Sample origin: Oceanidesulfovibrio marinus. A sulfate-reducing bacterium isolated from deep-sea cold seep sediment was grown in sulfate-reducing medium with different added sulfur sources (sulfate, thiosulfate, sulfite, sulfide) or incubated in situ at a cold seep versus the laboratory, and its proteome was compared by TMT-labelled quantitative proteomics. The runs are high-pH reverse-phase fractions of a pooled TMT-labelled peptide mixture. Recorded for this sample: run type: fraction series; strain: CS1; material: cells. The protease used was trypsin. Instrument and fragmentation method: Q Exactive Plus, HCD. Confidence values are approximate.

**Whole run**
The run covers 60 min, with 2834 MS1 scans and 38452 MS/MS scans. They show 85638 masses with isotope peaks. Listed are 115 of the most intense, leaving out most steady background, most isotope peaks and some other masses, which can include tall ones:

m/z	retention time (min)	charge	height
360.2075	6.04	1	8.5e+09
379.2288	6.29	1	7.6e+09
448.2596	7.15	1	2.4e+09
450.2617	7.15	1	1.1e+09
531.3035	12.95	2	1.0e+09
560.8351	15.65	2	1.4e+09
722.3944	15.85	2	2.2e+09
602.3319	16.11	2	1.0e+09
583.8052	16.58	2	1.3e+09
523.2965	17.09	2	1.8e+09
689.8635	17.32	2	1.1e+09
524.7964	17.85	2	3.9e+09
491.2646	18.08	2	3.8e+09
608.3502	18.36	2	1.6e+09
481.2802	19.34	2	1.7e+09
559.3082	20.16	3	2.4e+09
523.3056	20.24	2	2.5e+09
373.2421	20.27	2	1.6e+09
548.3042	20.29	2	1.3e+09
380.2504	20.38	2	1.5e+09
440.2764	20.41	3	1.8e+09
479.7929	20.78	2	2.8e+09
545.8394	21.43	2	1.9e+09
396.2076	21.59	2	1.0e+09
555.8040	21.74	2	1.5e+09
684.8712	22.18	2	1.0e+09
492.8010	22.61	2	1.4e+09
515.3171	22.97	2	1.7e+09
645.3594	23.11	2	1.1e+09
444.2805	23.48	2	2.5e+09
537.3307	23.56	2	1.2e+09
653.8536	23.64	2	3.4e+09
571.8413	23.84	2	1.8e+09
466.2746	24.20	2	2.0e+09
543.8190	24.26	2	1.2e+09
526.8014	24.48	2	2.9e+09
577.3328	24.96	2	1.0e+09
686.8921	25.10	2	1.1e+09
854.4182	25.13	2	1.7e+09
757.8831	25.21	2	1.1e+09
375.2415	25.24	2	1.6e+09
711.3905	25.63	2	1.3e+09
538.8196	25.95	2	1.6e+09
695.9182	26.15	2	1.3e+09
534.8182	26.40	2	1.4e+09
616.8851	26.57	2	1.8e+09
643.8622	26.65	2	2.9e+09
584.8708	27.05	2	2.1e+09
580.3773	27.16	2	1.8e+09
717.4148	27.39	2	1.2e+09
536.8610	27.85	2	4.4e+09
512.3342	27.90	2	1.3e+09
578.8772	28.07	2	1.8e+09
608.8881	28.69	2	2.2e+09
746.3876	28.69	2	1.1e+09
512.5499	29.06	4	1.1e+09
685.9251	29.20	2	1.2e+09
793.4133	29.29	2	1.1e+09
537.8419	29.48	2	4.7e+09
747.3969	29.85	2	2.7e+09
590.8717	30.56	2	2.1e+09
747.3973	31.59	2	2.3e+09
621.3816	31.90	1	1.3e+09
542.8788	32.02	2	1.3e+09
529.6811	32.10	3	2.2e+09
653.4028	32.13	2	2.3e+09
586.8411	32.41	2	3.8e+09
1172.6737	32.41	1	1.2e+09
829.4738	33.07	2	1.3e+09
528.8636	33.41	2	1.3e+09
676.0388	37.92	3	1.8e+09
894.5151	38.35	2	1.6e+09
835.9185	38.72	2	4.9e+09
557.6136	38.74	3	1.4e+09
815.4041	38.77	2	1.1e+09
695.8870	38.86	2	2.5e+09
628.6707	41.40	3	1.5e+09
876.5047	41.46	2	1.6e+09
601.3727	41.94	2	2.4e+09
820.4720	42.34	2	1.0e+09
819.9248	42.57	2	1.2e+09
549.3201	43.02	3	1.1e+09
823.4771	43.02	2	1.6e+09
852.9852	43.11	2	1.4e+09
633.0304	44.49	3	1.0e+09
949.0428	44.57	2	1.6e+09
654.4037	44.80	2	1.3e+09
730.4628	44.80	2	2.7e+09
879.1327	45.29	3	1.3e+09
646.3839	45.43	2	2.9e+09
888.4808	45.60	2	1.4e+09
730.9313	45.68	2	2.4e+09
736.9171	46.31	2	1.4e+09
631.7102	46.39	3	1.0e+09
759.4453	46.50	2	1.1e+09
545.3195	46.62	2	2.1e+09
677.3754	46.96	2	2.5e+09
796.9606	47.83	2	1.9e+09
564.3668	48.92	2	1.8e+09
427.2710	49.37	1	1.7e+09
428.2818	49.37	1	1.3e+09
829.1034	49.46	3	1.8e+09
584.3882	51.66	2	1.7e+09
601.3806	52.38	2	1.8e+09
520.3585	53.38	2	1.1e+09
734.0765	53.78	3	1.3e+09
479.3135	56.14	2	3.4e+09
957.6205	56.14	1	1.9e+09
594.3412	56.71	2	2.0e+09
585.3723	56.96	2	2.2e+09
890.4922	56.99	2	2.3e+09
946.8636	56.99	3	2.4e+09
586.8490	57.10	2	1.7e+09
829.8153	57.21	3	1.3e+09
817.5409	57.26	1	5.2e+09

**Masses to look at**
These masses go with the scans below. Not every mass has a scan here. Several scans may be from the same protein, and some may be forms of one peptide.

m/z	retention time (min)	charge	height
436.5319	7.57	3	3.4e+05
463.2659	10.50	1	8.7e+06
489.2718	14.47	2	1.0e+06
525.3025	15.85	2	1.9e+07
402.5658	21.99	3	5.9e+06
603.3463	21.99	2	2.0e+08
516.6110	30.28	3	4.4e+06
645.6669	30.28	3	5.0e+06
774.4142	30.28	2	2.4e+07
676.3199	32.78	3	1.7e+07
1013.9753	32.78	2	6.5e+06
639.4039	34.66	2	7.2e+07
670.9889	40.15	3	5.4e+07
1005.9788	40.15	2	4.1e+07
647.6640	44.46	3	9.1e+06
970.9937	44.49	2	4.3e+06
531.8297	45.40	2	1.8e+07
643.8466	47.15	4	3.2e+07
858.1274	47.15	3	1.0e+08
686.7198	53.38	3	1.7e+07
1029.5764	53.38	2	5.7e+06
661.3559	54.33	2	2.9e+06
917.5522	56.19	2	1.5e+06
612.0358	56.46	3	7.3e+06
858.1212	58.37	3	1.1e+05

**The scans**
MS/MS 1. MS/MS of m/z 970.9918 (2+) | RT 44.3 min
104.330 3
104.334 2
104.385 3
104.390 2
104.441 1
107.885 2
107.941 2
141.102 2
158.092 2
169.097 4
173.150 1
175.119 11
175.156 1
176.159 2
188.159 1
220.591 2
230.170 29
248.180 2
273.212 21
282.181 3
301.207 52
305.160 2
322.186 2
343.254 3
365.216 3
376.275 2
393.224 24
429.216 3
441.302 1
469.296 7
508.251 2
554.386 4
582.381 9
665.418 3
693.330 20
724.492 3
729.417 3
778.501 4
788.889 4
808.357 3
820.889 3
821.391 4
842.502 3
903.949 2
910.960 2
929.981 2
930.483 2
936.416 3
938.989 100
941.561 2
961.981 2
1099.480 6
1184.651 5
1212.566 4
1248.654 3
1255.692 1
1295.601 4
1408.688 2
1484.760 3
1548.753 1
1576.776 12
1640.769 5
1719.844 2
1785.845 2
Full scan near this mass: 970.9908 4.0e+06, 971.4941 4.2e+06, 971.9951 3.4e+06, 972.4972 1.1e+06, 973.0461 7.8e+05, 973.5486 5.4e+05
Peptide candidates:
#1 (tmt)-APALM(ox)IYQDANDAFR: very high, 99%
Fragment assignments: PA-CO internal 141.102 | y1-NH3 158.092 | PA internal 169.097 | y1 175.119 | cleaved tag 230.170 | a1 273.212 | PAL internal 282.181 | b1 301.207 | y2-NH3 305.160 | y2 322.186 | y3 393.224 | PALM(ox) internal 429.216 | a3 441.302 | b3 469.296 | y4 508.251 | a4 554.386 | b4 582.381 | b5-CH4SO 665.418 | y6 693.330 | b5 729.417 | b6-CH4SO 778.501 | y14-CH4SO^2+ 788.889 | y7 808.357 | y14^2+ 820.889 | y14^2+ iso1 821.391 | b6 842.502 | y8 936.416 | precursor-CH4SO^2+ 938.989 | b7-CH4SO 941.561 | precursor-H2O^2+ 961.981 | y9 1099.480 | b9-CH4SO 1184.651 | y10 1212.566 | b9 1248.654 | b10-CH4SO 1255.692 | y11-CH4SO 1295.601 | y12-CH4SO 1408.688 | b12-CH4SO 1484.760 | b12 1548.753 | y14-CH4SO 1576.776 | y14 1640.769

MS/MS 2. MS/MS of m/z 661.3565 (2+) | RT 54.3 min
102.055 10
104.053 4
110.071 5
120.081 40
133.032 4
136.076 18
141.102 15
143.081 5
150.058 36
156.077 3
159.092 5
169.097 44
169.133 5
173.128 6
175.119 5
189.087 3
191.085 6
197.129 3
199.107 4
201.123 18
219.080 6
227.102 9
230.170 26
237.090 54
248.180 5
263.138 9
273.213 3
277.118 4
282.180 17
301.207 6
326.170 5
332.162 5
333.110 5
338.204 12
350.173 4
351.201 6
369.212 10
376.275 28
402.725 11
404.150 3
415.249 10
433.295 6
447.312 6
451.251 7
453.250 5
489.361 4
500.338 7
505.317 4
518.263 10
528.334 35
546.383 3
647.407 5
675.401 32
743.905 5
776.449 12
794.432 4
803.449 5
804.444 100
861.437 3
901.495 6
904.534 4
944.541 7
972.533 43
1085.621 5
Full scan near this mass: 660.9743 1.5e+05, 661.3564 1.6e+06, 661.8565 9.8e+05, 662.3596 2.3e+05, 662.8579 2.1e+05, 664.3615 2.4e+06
Peptide candidates:
#1 (tmt)-ANIFEPALSM: very high, 99%
Fragment assignments: E immonium 102.055 | M immonium 104.053 | F immonium 120.081 | PA-CO internal 141.102 | y1 150.058 | PA internal 169.097 | LS-CO internal 173.128 | EP-CO internal 199.107 | LS internal 201.123 | y2-H2O 219.080 | EP internal 227.102 | cleaved tag 230.170 | y2 237.090 | a1 273.213 | FE internal 277.118 | PAL internal 282.180 | b1 301.207 | y3-H2O 332.162 | y3 350.173 | PALS internal 369.212 | b2 415.249 | a3 500.338 | y5 518.263 | b3 528.334 | a4 647.407 | b4 675.401 | a5 776.449 | b5 804.444 | b6 901.495 | a7 944.541 | b7 972.533 | b8 1085.621

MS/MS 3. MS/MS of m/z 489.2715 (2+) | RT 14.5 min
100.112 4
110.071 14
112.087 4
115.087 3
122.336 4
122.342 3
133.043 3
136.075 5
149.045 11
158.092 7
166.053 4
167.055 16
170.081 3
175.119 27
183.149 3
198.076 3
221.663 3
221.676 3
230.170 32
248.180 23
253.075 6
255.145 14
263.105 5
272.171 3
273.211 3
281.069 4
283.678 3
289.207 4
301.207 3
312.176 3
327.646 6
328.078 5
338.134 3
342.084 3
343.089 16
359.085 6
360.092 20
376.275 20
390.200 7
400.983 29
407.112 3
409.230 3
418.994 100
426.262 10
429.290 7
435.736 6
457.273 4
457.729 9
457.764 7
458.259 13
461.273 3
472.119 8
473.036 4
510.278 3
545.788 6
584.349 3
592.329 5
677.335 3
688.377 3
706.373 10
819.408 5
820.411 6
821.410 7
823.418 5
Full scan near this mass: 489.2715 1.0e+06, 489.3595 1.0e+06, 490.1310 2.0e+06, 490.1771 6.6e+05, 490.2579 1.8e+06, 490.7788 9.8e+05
Peptide candidates:
#1 (tmt)-ASFGNPR: high, 85%
#2 (tmt)-AAGYGGPR: very low, 5%
The fragments do not clearly separate these candidates.
Fragment assignments (first sequence): R-NH3 immonium 112.087 | y1-NH3 158.092 | y1 175.119 | cleaved tag 230.170 | y2-NH3 255.145 | y2 272.171 | a1 273.211 | b1 301.207 | b4 592.329 | y6 677.335 | b5 706.373

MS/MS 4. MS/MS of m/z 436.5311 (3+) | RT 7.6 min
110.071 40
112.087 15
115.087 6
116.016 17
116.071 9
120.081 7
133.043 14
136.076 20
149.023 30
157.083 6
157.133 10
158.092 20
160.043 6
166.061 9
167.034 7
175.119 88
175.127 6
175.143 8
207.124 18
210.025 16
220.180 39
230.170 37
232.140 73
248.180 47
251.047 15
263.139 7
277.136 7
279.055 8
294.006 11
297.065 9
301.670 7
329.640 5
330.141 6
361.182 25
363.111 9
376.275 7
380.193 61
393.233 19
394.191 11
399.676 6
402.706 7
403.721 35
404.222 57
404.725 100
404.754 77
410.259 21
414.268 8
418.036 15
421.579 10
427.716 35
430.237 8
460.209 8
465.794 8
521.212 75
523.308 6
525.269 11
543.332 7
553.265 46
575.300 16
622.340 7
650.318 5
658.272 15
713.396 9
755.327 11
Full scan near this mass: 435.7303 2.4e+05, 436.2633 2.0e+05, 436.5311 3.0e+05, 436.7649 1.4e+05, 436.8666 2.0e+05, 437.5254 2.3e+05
Peptide candidates:
#1 (tmt)-YC(cam)PHC(cam)GER: very high, 99%
Fragment assignments: H immonium 110.071 | R-NH3 immonium 112.087 | C(cam) immonium 133.043 | Y immonium 136.076 | y1-NH3 158.092 | y1 175.119 | cleaved tag 230.170 | y5^2+ 329.640 | y3 361.182 | b1 393.233 | b4^2+ 394.191 | y4 521.212 | a2 525.269 | b2 553.265 | b3 650.318 | y5 658.272 | y6 755.327

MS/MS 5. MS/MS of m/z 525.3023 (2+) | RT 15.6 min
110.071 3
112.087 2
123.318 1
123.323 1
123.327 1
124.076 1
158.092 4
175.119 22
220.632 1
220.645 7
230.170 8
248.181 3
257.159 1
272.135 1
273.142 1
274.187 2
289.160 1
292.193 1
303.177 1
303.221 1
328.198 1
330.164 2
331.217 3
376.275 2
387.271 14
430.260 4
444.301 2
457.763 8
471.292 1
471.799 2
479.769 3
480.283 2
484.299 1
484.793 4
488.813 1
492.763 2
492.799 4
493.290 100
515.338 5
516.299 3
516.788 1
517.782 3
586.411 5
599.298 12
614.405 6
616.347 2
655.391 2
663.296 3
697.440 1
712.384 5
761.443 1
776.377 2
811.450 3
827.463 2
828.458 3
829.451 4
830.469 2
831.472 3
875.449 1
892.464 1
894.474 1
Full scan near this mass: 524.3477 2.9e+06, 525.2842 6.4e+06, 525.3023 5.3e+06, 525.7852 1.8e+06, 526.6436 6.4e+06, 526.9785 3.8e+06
Peptide candidates:
#1 (tmt)-TLAVM(ox)NR: very high, 99%
Fragment assignments: R-NH3 immonium 112.087 | y1-NH3 158.092 | y1 175.119 | cleaved tag 230.170 | y2-NH3 272.135 | y2 289.160 | a1 303.221 | b1 331.217 | b2 444.301 | b3 515.338 | precursor-H2O^2+ 516.299 | precursor-NH3^2+ 516.788 | a4 586.411 | b4 614.405 | y6-CH4SO 655.391 | b5-CH4SO 697.440 | b5 761.443
Likely co-fragmented peptide: (tmt)-GM(ox)NDLVR/2 at m/z 525.28, with y2 274.187 | y3 387.271 | b4 663.296 | b5 776.377 | b6 875.449

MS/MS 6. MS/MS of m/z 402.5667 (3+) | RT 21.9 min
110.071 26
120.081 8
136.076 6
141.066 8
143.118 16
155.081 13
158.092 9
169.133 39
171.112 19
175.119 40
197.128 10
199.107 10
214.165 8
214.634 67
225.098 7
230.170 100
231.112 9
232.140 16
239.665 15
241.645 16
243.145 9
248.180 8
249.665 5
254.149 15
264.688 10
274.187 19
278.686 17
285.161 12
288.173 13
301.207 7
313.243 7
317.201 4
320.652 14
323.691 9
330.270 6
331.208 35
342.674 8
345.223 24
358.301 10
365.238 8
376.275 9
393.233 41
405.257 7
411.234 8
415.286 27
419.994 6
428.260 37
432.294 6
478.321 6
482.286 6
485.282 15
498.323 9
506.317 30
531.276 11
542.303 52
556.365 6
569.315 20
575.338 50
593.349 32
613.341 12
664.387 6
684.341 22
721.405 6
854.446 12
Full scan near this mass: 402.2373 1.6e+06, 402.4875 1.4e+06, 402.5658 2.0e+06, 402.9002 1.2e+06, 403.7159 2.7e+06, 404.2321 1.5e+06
Peptide candidates:
#1 (tmt)-YISAGGPGVR: very high, 99%
Fragment assignments: Y immonium 136.076 | GP internal 155.081 | y1-NH3 158.092 | y1 175.119 | y4^2+ 214.634 | cleaved tag 230.170 | y5^2+ 243.145 | PGV internal 254.149 | y2 274.187 | y3 331.208 | a1 365.238 | b1 393.233 | y4-NH3 411.234 | y4 428.260 | a2 478.321 | y5 485.282 | b2 506.317 | y6 542.303 | b3-H2O 575.338 | b3 593.349 | y7 613.341 | b4 664.387 | b5 721.405

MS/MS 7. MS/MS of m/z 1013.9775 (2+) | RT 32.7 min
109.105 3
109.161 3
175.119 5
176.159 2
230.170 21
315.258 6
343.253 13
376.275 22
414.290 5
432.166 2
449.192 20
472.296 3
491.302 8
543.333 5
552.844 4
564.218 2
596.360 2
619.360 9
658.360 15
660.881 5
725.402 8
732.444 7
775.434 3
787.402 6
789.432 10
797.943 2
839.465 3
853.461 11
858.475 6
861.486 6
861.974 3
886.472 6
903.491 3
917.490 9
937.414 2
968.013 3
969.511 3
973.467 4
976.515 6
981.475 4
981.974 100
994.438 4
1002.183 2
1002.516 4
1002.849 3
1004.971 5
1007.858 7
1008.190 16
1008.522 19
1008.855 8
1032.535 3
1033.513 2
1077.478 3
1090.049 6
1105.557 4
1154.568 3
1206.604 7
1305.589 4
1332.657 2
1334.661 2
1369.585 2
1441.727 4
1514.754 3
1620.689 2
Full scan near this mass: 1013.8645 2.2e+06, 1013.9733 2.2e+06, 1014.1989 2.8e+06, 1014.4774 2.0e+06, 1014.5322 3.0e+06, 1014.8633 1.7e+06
Peptide candidates:
#1 (tmt)-LAEDEVM(ox)GPYLDNC(cam)R: very high, 99%
Fragment assignments: y1 175.119 | cleaved tag 230.170 | a1 315.258 | b1 343.253 | b2 414.290 | y3-NH3 432.166 | y3 449.192 | b3 543.333 | y4 564.218 | b4 658.360 | b5 787.402 | a6 858.475 | b6 886.472 | y7 937.414 | b7-CH4SO 969.511 | precursor-CH4SO^2+ 981.974 | y8 994.438 | precursor-H2O^2+ 1004.971 | b7 1033.513 | y9-CH4SO 1077.478 | y11-CH4SO 1305.589 | y11 1369.585 | b12-CH4SO 1514.754 | y14-CH4SO 1620.689
Likely co-fragmented peptide: (tmt)-IEK(tmt)FQSEEQQQTEDELQDK(tmt)/3 at m/z 1013.86, with y1 376.275 | b2 472.296 | y2 491.302 | y3 619.360 | y4 732.444 | y5 861.486 | y6 976.515 | y7 1105.557 | y8 1206.604 | y9 1334.661

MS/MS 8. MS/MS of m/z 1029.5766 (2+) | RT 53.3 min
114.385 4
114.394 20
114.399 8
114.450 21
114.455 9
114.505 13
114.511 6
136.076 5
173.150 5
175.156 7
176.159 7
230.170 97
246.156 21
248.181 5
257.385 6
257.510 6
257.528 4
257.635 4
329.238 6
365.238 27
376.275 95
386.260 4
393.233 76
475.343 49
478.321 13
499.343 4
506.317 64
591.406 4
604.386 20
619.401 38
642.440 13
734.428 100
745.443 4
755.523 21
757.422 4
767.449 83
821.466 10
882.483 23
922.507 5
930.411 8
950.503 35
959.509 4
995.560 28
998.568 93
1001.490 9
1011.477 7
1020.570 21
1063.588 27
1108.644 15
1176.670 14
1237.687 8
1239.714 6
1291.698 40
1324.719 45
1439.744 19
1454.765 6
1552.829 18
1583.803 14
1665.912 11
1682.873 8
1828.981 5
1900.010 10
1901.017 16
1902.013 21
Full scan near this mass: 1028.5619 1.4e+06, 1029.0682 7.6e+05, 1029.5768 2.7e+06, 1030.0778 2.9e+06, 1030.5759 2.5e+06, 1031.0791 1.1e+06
Peptide candidates:
#1 (tmt)-YILDSEILDYEVK(tmt): very high, 99%
Fragment assignments: Y immonium 136.076 | cleaved tag 230.170 | a1 365.238 | y1 376.275 | b1 393.233 | y2 475.343 | a2 478.321 | b2 506.317 | a3 591.406 | y3 604.386 | b3 619.401 | b4 734.428 | y4 767.449 | b5 821.466 | y5 882.483 | a6 922.507 | b6 950.503 | y6 995.560 | precursor-H2O^2+ 1020.570 | b7 1063.588 | y7 1108.644 | b8 1176.670 | y8 1237.687 | b9 1291.698 | y9 1324.719 | y10 1439.744 | b10 1454.765 | y11 1552.829 | b11 1583.803 | y12 1665.912 | b12 1682.873

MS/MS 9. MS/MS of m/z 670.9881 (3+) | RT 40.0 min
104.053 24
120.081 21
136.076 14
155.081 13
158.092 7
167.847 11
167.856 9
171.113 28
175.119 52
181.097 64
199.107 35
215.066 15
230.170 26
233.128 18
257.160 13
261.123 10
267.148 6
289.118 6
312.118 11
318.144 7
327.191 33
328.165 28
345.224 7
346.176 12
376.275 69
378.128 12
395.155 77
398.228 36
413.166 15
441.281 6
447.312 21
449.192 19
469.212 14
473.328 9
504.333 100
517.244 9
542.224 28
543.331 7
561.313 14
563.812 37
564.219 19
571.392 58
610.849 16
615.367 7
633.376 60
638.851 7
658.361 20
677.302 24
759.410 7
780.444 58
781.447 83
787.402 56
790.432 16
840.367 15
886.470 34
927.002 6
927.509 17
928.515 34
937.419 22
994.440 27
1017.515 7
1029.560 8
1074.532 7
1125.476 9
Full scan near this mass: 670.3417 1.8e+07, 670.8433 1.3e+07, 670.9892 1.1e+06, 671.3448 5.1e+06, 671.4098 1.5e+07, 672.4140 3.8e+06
Against scan 7, the neutral mass is about 16.00 Da lighter. The peaks in common include scan 7's b4, b5, b6, y1, y3, y4, y7 and y8. Shifted by that mass: scan 7's b7 to 1017.515.
Peptide candidates:
#1 (tmt)-LAEDEVMGPYLDNC(cam)R: very high, 99%
Fragment assignments: M immonium 104.053 | Y immonium 136.076 | y1-NH3 158.092 | y1 175.119 | cleaved tag 230.170 | GPY internal 318.144 | y3 449.192 | y7^2+ 469.212 | b3 543.331 | y4 564.219 | b4 658.361 | y5 677.302 | a5 759.410 | b5 787.402 | y6 840.367 | b6 886.470 | y7 937.419 | y8 994.440 | b7 1017.515 | b8 1074.532 | y9 1125.476

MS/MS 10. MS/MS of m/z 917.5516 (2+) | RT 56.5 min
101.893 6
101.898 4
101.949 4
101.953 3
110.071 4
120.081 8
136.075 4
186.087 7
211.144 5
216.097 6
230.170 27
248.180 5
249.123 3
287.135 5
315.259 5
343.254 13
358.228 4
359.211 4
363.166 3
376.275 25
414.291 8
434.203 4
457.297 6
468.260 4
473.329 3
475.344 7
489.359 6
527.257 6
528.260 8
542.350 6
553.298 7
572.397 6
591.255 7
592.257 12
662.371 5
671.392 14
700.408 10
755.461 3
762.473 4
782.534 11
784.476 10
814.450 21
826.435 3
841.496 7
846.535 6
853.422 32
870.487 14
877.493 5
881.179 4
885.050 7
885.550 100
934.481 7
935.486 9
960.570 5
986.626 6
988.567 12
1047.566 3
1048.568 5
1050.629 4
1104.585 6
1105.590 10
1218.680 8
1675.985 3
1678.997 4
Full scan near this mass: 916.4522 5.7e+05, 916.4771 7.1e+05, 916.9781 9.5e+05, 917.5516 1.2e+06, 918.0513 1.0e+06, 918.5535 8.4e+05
Peptide candidates:
#1 (tmt)-LAQEIGFPIM(ox)LK(tmt): very high, 99%
Fragment assignments: F immonium 120.081 | cleaved tag 230.170 | a1 315.259 | b1 343.254 | y1 376.275 | b2 414.291 | y2 489.359 | b3 542.350 | y3-CH4SO 572.397 | b4 671.392 | y5-CH4SO 782.534 | b5 784.476 | b6 841.496 | y5 846.535 | precursor-CH4SO^2+ 885.550 | a7 960.570 | y7-CH4SO 986.626 | b7 988.567 | y7 1050.629

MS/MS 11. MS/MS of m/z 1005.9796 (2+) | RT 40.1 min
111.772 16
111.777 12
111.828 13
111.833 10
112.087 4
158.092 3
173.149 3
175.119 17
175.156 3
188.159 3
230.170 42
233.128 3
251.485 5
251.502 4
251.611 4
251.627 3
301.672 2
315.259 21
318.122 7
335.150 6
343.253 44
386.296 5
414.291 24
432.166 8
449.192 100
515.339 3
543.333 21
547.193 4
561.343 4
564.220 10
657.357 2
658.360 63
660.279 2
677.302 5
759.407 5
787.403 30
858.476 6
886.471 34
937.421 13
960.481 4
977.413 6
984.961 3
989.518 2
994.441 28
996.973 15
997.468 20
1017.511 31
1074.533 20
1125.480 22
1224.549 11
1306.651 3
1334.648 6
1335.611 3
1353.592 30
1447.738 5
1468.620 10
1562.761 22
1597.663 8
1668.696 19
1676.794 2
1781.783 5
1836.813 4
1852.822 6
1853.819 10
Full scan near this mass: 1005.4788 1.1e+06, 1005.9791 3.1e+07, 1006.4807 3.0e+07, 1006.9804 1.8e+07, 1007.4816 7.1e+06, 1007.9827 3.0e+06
Same neutral mass as scan 9, in a different charge state and at about the same time. Shared peaks include that scan's b8, y1, y3, y4, y5, y7, y8 and y9.
Peptide candidates:
#1 (tmt)-LAEDEVMGPYLDNC(cam)R: very high, 99%
Fragment assignments: R-NH3 immonium 112.087 | y1-NH3 158.092 | y1 175.119 | cleaved tag 230.170 | a1 315.259 | y2-NH3 318.122 | y2 335.150 | b1 343.253 | a2 386.296 | b2 414.291 | y3-NH3 432.166 | y3 449.192 | a3 515.339 | b3 543.333 | y4-NH3 547.193 | y4 564.220 | b4 658.360 | y5-NH3 660.279 | y5 677.302 | a5 759.407 | b5 787.403 | a6 858.476 | b6 886.471 | y7 937.421 | y8-NH3 977.413 | a7 989.518 | y8 994.441 | precursor-H2O^2+ 996.973 | precursor-NH3^2+ 997.468 | b7 1017.511 | b8 1074.533 | y9 1125.480 | y10 1224.549 | a10 1306.651 | b10 1334.648 | y11 1353.592 | b11 1447.738 | y12 1468.620 | b12 1562.761 | y13 1597.663 | y14 1668.696 | b13 1676.794

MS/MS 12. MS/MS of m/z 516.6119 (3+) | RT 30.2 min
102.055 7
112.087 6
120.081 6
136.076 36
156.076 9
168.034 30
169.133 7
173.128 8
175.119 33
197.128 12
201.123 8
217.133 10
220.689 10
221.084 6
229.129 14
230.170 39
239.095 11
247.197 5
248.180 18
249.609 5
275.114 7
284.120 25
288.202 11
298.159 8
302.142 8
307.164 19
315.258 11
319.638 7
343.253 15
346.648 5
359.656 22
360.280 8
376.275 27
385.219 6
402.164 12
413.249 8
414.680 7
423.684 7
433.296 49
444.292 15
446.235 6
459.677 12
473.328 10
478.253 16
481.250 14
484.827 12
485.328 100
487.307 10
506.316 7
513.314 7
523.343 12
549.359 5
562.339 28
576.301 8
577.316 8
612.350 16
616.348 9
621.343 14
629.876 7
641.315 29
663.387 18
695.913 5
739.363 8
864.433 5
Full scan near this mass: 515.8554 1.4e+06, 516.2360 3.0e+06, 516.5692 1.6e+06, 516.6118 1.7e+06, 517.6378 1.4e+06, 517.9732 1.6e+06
Peptide candidates:
#1 (tmt)-M(ox)TYPFTEGK(tmt): very high, 99%
Fragment assignments: E immonium 102.055 | F immonium 120.081 | Y immonium 136.076 | cleaved tag 230.170 | y1 376.275 | y2 433.296 | b2 478.253 | y3 562.339 | b3-CH4SO 577.316 | b3 641.315 | y4 663.387

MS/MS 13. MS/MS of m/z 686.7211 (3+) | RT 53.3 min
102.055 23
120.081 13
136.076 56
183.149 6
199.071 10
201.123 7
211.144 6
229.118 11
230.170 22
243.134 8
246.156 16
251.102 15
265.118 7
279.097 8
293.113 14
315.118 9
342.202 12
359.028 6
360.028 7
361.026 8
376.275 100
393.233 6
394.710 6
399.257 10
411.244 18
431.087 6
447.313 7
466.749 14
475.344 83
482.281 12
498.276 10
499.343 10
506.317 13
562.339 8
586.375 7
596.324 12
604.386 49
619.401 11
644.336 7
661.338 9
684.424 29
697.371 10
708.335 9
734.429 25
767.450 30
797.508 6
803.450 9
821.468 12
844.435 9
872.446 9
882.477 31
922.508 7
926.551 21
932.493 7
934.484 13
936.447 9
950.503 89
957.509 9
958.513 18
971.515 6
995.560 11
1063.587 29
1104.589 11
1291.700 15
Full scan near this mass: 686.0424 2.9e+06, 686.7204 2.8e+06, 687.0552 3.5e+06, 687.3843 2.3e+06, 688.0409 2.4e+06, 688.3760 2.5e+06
The same neutral mass as scan 8, in a different charge state and at about the same time. Recurring here: that scan's b7, b9, y1, y2, y3, y4, y5 and y6.
Peptide candidates:
#1 (tmt)-YILDSEILDYEVK(tmt): very high, 99%
Fragment assignments: E immonium 102.055 | Y immonium 136.076 | LD-CO internal 201.123 | LD internal 229.118 | cleaved tag 230.170 | EI internal 243.134 | DY-CO internal 251.102 | YE-CO internal 265.118 | DY internal 279.097 | YE internal 293.113 | ILD internal 342.202 | y1 376.275 | b1 393.233 | y2 475.344 | b2 506.317 | y3-H2O 586.375 | y3 604.386 | b3 619.401 | b4 734.429 | y4 767.450 | b5-H2O 803.450 | b5 821.468 | y5 882.477 | a6 922.508 | b6-H2O 932.493 | b6 950.503 | y6 995.560 | b7 1063.587 | b9 1291.700
Likely co-fragmented peptide: (tmt)-VGIGQLEVVDLSM(ox)LDAR/3 at m/z 687.38, with y2 246.156 | b3 499.343 | b5 684.424 | y6 708.335 | b6 797.508 | b7 926.551 | y8 936.447

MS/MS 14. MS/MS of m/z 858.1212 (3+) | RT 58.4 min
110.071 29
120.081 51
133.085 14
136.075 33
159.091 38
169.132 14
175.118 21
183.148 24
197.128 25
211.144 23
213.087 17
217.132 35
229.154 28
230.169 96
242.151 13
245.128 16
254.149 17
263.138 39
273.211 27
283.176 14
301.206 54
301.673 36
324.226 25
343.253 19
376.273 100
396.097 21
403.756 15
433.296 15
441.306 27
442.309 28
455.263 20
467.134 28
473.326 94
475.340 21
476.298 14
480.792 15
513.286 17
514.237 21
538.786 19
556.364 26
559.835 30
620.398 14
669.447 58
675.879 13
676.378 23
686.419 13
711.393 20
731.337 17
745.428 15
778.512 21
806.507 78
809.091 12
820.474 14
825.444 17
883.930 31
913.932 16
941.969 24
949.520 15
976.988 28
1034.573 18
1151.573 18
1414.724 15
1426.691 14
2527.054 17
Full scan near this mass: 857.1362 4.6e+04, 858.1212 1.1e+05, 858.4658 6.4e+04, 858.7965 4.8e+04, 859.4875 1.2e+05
Peptide candidates:
#1 (tmt)-GVVAIHPGWGFASEDEAFPK(tmt): high, 90%
Fragment assignments: H immonium 110.071 | F immonium 120.081 | W immonium 159.091 | cleaved tag 230.169 | y1 376.273 | b6^2+ 403.756 | y2 473.326 | b8^2+ 480.792 | b4 556.364 | y3 620.398 | b5 669.447 | b11^2+ 675.879 | b12^2+ 711.393 | a6 778.512 | b6 806.507 | y5 820.474 | y14^2+ 883.930 | b17^2+ 976.988 | y8 1151.573 | y11 1426.691

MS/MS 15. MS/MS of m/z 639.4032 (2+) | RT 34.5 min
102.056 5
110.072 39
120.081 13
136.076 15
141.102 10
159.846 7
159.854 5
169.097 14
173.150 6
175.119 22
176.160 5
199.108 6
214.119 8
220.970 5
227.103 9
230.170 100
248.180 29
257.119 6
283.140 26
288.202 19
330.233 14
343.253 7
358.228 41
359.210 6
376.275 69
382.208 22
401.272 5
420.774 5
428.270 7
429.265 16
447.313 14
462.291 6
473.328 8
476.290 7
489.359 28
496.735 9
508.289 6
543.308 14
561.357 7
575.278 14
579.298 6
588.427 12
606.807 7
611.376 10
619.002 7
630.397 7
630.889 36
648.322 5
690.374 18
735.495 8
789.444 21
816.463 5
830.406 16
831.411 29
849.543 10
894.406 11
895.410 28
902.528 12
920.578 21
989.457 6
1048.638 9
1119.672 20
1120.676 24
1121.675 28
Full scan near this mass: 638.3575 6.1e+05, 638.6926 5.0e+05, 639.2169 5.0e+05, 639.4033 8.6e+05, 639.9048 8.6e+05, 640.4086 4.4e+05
Peptide candidates:
#1 (tmt)-QANFVLK(tmt): very high, 99%
Fragment assignments: F immonium 120.081 | cleaved tag 230.170 | a1 330.233 | b1 358.228 | y1 376.275 | a2 401.272 | b2 429.265 | y2 489.359 | b3 543.308 | y3 588.427 | precursor-H2O^2+ 630.397 | precursor-NH3^2+ 630.889 | b4 690.374 | y4 735.495 | b5 789.444 | y5 849.543 | b6 902.528 | y6 920.578

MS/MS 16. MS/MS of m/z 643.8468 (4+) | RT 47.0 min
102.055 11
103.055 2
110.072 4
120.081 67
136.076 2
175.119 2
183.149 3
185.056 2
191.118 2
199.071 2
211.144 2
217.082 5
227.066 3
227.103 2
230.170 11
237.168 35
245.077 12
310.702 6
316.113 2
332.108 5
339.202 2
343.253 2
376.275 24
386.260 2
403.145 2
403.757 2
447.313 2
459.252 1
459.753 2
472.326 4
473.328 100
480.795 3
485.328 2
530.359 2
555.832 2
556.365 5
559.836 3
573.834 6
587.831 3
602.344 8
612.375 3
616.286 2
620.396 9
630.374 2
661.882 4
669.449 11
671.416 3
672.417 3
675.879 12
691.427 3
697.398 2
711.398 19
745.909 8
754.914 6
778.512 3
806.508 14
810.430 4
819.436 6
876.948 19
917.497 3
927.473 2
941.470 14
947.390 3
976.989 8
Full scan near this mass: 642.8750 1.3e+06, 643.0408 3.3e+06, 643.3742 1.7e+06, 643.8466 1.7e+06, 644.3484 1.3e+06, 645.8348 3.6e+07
The same neutral mass as scan 14, in a different charge state, but 11 min earlier. The peaks in common include scan 14's b6^2+, b8^2+, b11^2+, b12^2+, b17^2+, y1, y2 and y3.
Peptide candidates:
#1 (tmt)-GVVAIHPGWGFASEDEAFPK(tmt): very high, 99%
Fragment assignments: E immonium 102.055 | H immonium 110.072 | F immonium 120.081 | SE-H2O internal 199.071 | SE internal 217.082 | ED-H2O internal 227.066 | cleaved tag 230.170 | y2^2+ 237.168 | ED internal 245.077 | y3^2+ 310.702 | DEA internal 316.113 | SED internal 332.108 | y1 376.275 | b2 386.260 | ASED internal 403.145 | b6^2+ 403.757 | y6-H2O^2+ 459.252 | y6-H2O^2+ iso1 459.753 | y2 473.328 | b8^2+ 480.795 | b3 485.328 | b4 556.365 | b9^2+ 573.834 | b10^2+ 602.344 | PGWGFA internal 616.286 | y3 620.396 | b5 669.449 | b11^2+ 675.879 | y4 691.427 | b12^2+ 711.398 | b13-H2O^2+ 745.909 | b13^2+ 754.914 | a6 778.512 | b6 806.508 | b14-H2O^2+ 810.430 | b14^2+ 819.436 | b15^2+ 876.948 | y6-H2O 917.497 | b16^2+ 941.470 | b17^2+ 976.989

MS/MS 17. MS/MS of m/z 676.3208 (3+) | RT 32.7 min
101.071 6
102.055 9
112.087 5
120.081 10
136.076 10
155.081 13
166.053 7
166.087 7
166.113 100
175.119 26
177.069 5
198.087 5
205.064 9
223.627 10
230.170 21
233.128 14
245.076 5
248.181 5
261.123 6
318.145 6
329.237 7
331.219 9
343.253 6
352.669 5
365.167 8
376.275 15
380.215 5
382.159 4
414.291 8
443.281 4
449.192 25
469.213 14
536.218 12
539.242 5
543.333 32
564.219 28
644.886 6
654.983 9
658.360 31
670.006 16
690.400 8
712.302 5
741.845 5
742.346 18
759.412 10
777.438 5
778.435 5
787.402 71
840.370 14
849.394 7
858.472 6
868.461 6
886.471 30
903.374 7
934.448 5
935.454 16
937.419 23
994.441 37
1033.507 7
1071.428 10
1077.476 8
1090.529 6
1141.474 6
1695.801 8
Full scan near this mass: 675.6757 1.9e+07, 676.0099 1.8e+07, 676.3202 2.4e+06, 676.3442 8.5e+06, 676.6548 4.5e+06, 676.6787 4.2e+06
Same neutral mass as scan 7, at another charge and at about the same time. Recurring here: scan 7's b5, b6, b7, y1, y3, y4, y7 and y8.
Peptide candidates:
#1 (tmt)-LAEDEVM(ox)GPYLDNC(cam)R: very high, 99%
Fragment assignments: E immonium 102.055 | R-NH3 immonium 112.087 | Y immonium 136.076 | GP internal 155.081 | y1 175.119 | M(ox)G-CO internal 177.069 | M(ox)G internal 205.064 | cleaved tag 230.170 | PY-CO internal 233.128 | ED internal 245.076 | PY internal 261.123 | GPY internal 318.145 | b1 343.253 | b2 414.291 | y3 449.192 | y7^2+ 469.213 | b3 543.333 | y4 564.219 | precursor-CH4SO^3+ 654.983 | b4 658.360 | a5 759.412 | b5 787.402 | y6 840.370 | a6 858.472 | b6-H2O 868.461 | b6 886.471 | y7 937.419 | y8 994.441 | b7 1033.507 | y9-CH4SO 1077.476 | b8 1090.529 | y9 1141.474

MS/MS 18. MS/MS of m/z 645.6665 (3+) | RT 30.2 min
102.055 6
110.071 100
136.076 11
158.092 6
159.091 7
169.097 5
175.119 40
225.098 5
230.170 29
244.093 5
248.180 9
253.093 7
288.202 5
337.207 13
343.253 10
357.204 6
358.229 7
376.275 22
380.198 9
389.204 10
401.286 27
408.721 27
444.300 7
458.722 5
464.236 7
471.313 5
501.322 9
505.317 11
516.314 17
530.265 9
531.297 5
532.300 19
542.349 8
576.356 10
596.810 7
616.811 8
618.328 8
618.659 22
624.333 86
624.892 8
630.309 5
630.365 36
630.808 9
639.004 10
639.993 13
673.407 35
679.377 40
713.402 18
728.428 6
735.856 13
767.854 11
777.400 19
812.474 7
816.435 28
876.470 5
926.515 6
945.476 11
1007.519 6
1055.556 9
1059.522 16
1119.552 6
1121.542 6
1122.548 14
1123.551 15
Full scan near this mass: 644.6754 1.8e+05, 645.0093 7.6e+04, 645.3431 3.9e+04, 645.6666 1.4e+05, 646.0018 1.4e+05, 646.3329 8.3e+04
Peptide candidates:
#1 (tmt)-LTGEM(ox)VNEHYDIIR: very high, 99%
Fragment assignments: E immonium 102.055 | H immonium 110.071 | Y immonium 136.076 | y1-NH3 158.092 | y1 175.119 | cleaved tag 230.170 | NE internal 244.093 | y2 288.202 | b1 343.253 | y3 401.286 | y6^2+ 408.721 | b2 444.300 | y7-H2O^2+ 464.236 | b3 501.322 | y4 516.314 | y8^2+ 530.265 | precursor-CH4SO^3+ 624.333 | b4 630.365 | precursor-NH3^3+ 639.993 | y5 679.377 | b5-CH4SO 713.402 | b11^2+ 767.854 | b5 777.400 | b6-CH4SO 812.474 | y6 816.435 | b6 876.470 | b7-CH4SO 926.515 | y7 945.476 | b8-CH4SO 1055.556 | y8 1059.522 | b8 1119.552
Likely co-fragmented peptide: (tmt)-QLAWYDDHPAEK(tmt)/3 at m/z 644.34, with y1 376.275 | b2 471.313 | y2 505.317 | b3 542.349 | y3 576.356 | y4 673.407 | b4 728.428 | b7 1121.542

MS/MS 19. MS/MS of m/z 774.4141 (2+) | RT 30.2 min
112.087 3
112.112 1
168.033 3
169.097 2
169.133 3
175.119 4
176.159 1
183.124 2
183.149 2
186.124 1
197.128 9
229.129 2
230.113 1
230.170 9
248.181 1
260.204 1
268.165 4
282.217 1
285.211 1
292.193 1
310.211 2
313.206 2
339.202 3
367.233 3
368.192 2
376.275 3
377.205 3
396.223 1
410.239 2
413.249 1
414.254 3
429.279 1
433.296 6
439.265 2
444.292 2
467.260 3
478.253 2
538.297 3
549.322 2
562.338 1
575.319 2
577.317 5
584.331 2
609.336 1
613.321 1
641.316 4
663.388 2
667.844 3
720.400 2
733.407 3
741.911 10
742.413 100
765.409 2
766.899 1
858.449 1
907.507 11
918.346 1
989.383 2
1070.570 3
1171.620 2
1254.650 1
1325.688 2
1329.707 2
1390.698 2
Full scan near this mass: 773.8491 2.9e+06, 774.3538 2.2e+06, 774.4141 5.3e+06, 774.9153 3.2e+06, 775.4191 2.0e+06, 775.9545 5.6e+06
Same neutral mass as scan 12, at another charge and at about the same time. Recurring here: that scan's b2, b3, y1, y2, y3 and y4.
Peptide candidates:
#1 (tmt)-M(ox)TYPFTEGK(tmt): very high, 99%
Fragment assignments: cleaved tag 230.170 | y1 376.275 | b1 377.205 | b2-CH4SO 414.254 | y2 433.296 | b2 478.253 | y3 562.338 | b3-CH4SO 577.317 | a3 613.321 | b3 641.316 | y4 663.388 | precursor-CH4SO^2+ 742.413 | precursor-H2O^2+ 765.409 | y6 907.507 | y7 1070.570 | y8 1171.620

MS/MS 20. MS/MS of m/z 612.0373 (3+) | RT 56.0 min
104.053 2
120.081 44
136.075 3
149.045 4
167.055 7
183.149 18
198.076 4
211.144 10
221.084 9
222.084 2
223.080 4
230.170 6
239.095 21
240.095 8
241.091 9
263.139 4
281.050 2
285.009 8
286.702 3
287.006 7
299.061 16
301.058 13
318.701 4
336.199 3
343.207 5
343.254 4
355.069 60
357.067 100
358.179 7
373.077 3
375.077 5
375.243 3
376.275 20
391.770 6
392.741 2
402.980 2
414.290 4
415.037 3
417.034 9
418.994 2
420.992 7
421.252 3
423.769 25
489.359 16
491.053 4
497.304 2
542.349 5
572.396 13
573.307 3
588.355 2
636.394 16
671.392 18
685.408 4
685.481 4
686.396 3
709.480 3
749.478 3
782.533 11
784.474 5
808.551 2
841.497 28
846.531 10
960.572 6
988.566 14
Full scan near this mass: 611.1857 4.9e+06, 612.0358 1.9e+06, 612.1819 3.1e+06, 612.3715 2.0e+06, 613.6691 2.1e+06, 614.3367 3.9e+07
Same neutral mass as scan 10, at another charge. The peaks in common include scan 10's b3, b4, b5, b6, b7, y1, y2 and y5.
Peptide candidates:
#1 (tmt)-LAQEIGFPIM(ox)LK(tmt): very high, 99%
Fragment assignments: M immonium 104.053 | F immonium 120.081 | cleaved tag 230.170 | y3-CH4SO^2+ 286.702 | y3^2+ 318.701 | b1 343.254 | PIM(ox) internal 358.179 | y4^2+ 375.243 | y1 376.275 | y5-CH4SO^2+ 391.770 | b2 414.290 | y5^2+ 423.769 | y2 489.359 | y6^2+ 497.304 | b3 542.349 | y3-CH4SO 572.396 | y3 636.394 | b4 671.392 | y4-CH4SO 685.481 | y4 749.478 | y5-CH4SO 782.533 | b5 784.474 | b6 841.497 | y5 846.531 | a7 960.572 | b7 988.566

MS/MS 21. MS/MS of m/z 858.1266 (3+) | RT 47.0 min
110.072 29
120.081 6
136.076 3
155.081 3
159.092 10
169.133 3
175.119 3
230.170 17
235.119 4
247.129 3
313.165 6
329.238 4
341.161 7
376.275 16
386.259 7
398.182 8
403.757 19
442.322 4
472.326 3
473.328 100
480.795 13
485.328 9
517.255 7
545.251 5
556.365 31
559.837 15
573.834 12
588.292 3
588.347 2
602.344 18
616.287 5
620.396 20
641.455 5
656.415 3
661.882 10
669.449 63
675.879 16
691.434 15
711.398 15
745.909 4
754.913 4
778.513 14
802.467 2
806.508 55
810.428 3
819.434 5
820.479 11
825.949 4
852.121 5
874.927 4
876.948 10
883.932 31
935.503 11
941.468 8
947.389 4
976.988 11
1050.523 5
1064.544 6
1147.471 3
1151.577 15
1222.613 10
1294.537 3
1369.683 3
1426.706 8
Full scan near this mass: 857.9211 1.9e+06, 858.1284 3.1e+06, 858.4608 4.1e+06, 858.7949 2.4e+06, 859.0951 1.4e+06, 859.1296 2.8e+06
The same neutral mass as scan 16, at another charge and at about the same time. Shared peaks include that scan's b14^2+, b15^2+, b16^2+, b17^2+, y1, y2, y3 and y4.
Peptide candidates:
#1 (tmt)-GVVAIHPGWGFASEDEAFPK(tmt): very high, 98%
Fragment assignments: H immonium 110.072 | F immonium 120.081 | PG internal 155.081 | W immonium 159.092 | cleaved tag 230.170 | HP internal 235.119 | PGW internal 341.161 | y1 376.275 | b2 386.259 | PGWG internal 398.182 | b6^2+ 403.757 | y2 473.328 | b8^2+ 480.795 | b3 485.328 | PGWGF internal 545.251 | b4 556.365 | b9^2+ 573.834 | b10^2+ 602.344 | PGWGFA internal 616.287 | y3 620.396 | a5 641.455 | b5 669.449 | b11^2+ 675.879 | y4 691.434 | b12^2+ 711.398 | b13-H2O^2+ 745.909 | b13^2+ 754.913 | a6 778.513 | y5-H2O 802.467 | b6 806.508 | b14-H2O^2+ 810.428 | b14^2+ 819.434 | y5 820.479 | precursor-H2O^3+ 852.121 | y14-H2O^2+ 874.927 | b15^2+ 876.948 | y14^2+ 883.932 | y6 935.503 | b16^2+ 941.468 | b17^2+ 976.988 | b18^2+ 1050.523 | y7 1064.544 | y8 1151.577 | y9 1222.613 | y10 1369.683 | y11 1426.706

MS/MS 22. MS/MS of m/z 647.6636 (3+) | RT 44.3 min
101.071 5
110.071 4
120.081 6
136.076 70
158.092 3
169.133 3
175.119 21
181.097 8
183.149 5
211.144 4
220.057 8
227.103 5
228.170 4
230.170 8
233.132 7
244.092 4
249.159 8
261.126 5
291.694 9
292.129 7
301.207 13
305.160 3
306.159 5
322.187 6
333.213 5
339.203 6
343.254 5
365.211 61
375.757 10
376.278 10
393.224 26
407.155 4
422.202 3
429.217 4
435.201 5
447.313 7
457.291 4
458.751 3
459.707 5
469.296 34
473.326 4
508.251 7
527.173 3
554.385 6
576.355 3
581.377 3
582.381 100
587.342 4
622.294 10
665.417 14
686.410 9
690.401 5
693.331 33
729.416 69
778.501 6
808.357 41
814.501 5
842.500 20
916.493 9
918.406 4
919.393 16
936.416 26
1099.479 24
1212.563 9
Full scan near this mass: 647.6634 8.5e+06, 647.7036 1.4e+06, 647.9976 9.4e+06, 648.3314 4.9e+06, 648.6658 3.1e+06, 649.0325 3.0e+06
The same neutral mass as scan 1, in a different charge state and at about the same time. Recurring here: that scan's y2, y3, y4, y6, y7, y8, y9 and y10.
Peptide candidates:
#1 (tmt)-APALM(ox)IYQDANDAFR: very high, 99%
Fragment assignments: Q immonium 101.071 | F immonium 120.081 | Y immonium 136.076 | y1-NH3 158.092 | y1 175.119 | cleaved tag 230.170 | LM(ox)-CO internal 233.132 | QD internal 244.092 | LM(ox) internal 261.126 | YQ internal 292.129 | b1 301.207 | y2-NH3 305.160 | y2 322.187 | y3 393.224 | YQD internal 407.155 | PALM(ox) internal 429.217 | y8-H2O^2+ 459.707 | b3 469.296 | y4 508.251 | a4 554.385 | b4 582.381 | y5 622.294 | b5-CH4SO 665.417 | y6 693.331 | b5 729.416 | b6-CH4SO 778.501 | y7 808.357 | a6 814.501 | b6 842.500 | y8-H2O 918.406 | y8-NH3 919.393 | y8 936.416 | y9 1099.479 | y10 1212.563

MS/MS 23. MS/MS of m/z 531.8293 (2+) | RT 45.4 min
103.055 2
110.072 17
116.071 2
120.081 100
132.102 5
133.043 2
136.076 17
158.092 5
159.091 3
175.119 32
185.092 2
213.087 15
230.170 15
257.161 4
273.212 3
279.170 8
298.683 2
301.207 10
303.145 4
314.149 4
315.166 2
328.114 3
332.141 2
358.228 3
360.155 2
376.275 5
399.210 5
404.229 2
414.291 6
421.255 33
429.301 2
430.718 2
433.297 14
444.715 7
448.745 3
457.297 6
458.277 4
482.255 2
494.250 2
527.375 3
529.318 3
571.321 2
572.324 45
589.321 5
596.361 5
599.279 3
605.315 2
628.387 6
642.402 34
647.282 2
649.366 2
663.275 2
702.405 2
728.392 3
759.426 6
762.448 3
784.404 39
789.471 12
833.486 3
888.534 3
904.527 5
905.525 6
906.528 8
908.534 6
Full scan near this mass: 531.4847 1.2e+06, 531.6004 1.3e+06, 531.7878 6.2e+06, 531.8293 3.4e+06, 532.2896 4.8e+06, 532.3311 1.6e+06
Peptide candidates:
#1 (tmt)-AILDFVR: very high, 99%
Fragment assignments: F immonium 120.081 | y1-NH3 158.092 | y1 175.119 | cleaved tag 230.170 | y2-NH3 257.161 | a1 273.212 | b1 301.207 | y3-NH3 404.229 | b2 414.291 | y3 421.255 | b3 527.375 | b4 642.402 | y5 649.366 | y6 762.448 | b5 789.471 | b6 888.534

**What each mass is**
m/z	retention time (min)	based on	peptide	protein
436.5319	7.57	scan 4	(tmt)-YC(cam)PHC(cam)GER	pyruvate carboxylase (A0ABX6NCB6)
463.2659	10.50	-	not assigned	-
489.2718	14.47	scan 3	(tmt)-ASFGNPR	pyruvate carboxylase (A0ABX6NCB6)
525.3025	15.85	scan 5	(tmt)-TLAVM(ox)NR	pyruvate carboxylase (A0ABX6NCB6)
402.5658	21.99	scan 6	(tmt)-YISAGGPGVR	pyruvate carboxylase (A0ABX6NCB6)
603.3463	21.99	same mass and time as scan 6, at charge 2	(tmt)-YISAGGPGVR	pyruvate carboxylase (A0ABX6NCB6)
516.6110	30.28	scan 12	(tmt)-M(ox)TYPFTEGK(tmt)	pyruvate carboxylase (A0ABX6NCB6)
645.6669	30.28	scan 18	(tmt)-LTGEM(ox)VNEHYDIIR	pyruvate carboxylase (A0ABX6NCB6)
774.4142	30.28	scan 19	(tmt)-M(ox)TYPFTEGK(tmt)	pyruvate carboxylase (A0ABX6NCB6)
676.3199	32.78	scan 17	(tmt)-LAEDEVM(ox)GPYLDNC(cam)R	pyruvate carboxylase (A0ABX6NCB6)
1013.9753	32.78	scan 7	(tmt)-LAEDEVM(ox)GPYLDNC(cam)R	pyruvate carboxylase (A0ABX6NCB6)
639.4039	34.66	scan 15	(tmt)-QANFVLK(tmt)	pyruvate carboxylase (A0ABX6NCB6)
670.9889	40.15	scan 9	(tmt)-LAEDEVMGPYLDNC(cam)R	pyruvate carboxylase (A0ABX6NCB6)
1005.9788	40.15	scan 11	(tmt)-LAEDEVMGPYLDNC(cam)R	pyruvate carboxylase (A0ABX6NCB6)
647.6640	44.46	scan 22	(tmt)-APALM(ox)IYQDANDAFR	pyruvate carboxylase (A0ABX6NCB6)
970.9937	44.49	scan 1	(tmt)-APALM(ox)IYQDANDAFR	pyruvate carboxylase (A0ABX6NCB6)
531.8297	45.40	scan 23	(tmt)-AILDFVR	pyruvate carboxylase (A0ABX6NCB6)
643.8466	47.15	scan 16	(tmt)-GVVAIHPGWGFASEDEAFPK(tmt)	pyruvate carboxylase (A0ABX6NCB6)
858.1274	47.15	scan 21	(tmt)-GVVAIHPGWGFASEDEAFPK(tmt)	pyruvate carboxylase (A0ABX6NCB6)
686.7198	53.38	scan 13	(tmt)-YILDSEILDYEVK(tmt)	pyruvate carboxylase (A0ABX6NCB6)
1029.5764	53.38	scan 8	(tmt)-YILDSEILDYEVK(tmt)	pyruvate carboxylase (A0ABX6NCB6)
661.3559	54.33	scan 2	(tmt)-ANIFEPALSM	pyruvate carboxylase (A0ABX6NCB6)
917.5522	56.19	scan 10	(tmt)-LAQEIGFPIM(ox)LK(tmt)	pyruvate carboxylase (A0ABX6NCB6)
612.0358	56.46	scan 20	(tmt)-LAQEIGFPIM(ox)LK(tmt)	pyruvate carboxylase (A0ABX6NCB6)
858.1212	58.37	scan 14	(tmt)-GVVAIHPGWGFASEDEAFPK(tmt)	pyruvate carboxylase (A0ABX6NCB6)

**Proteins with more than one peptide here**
- Scans 1, 2, 3, 4, 5, 6, 7, 8, 9, 10, 11, 12, 13, 14, 15, 16, 17, 18, 19, 20, 21, 22 and 23: 14 peptides of pyruvate carboxylase (E8L03_04525, A0ABX6NCB6). These scans cover residues 86-105, 158-169, 201-207, 371-380, 412-418, 528-534, 560-574, 594-602, 635-648, 671-680, 815-821, 938-952, 1092-1104 and 1220-1227 of its 1234 residues.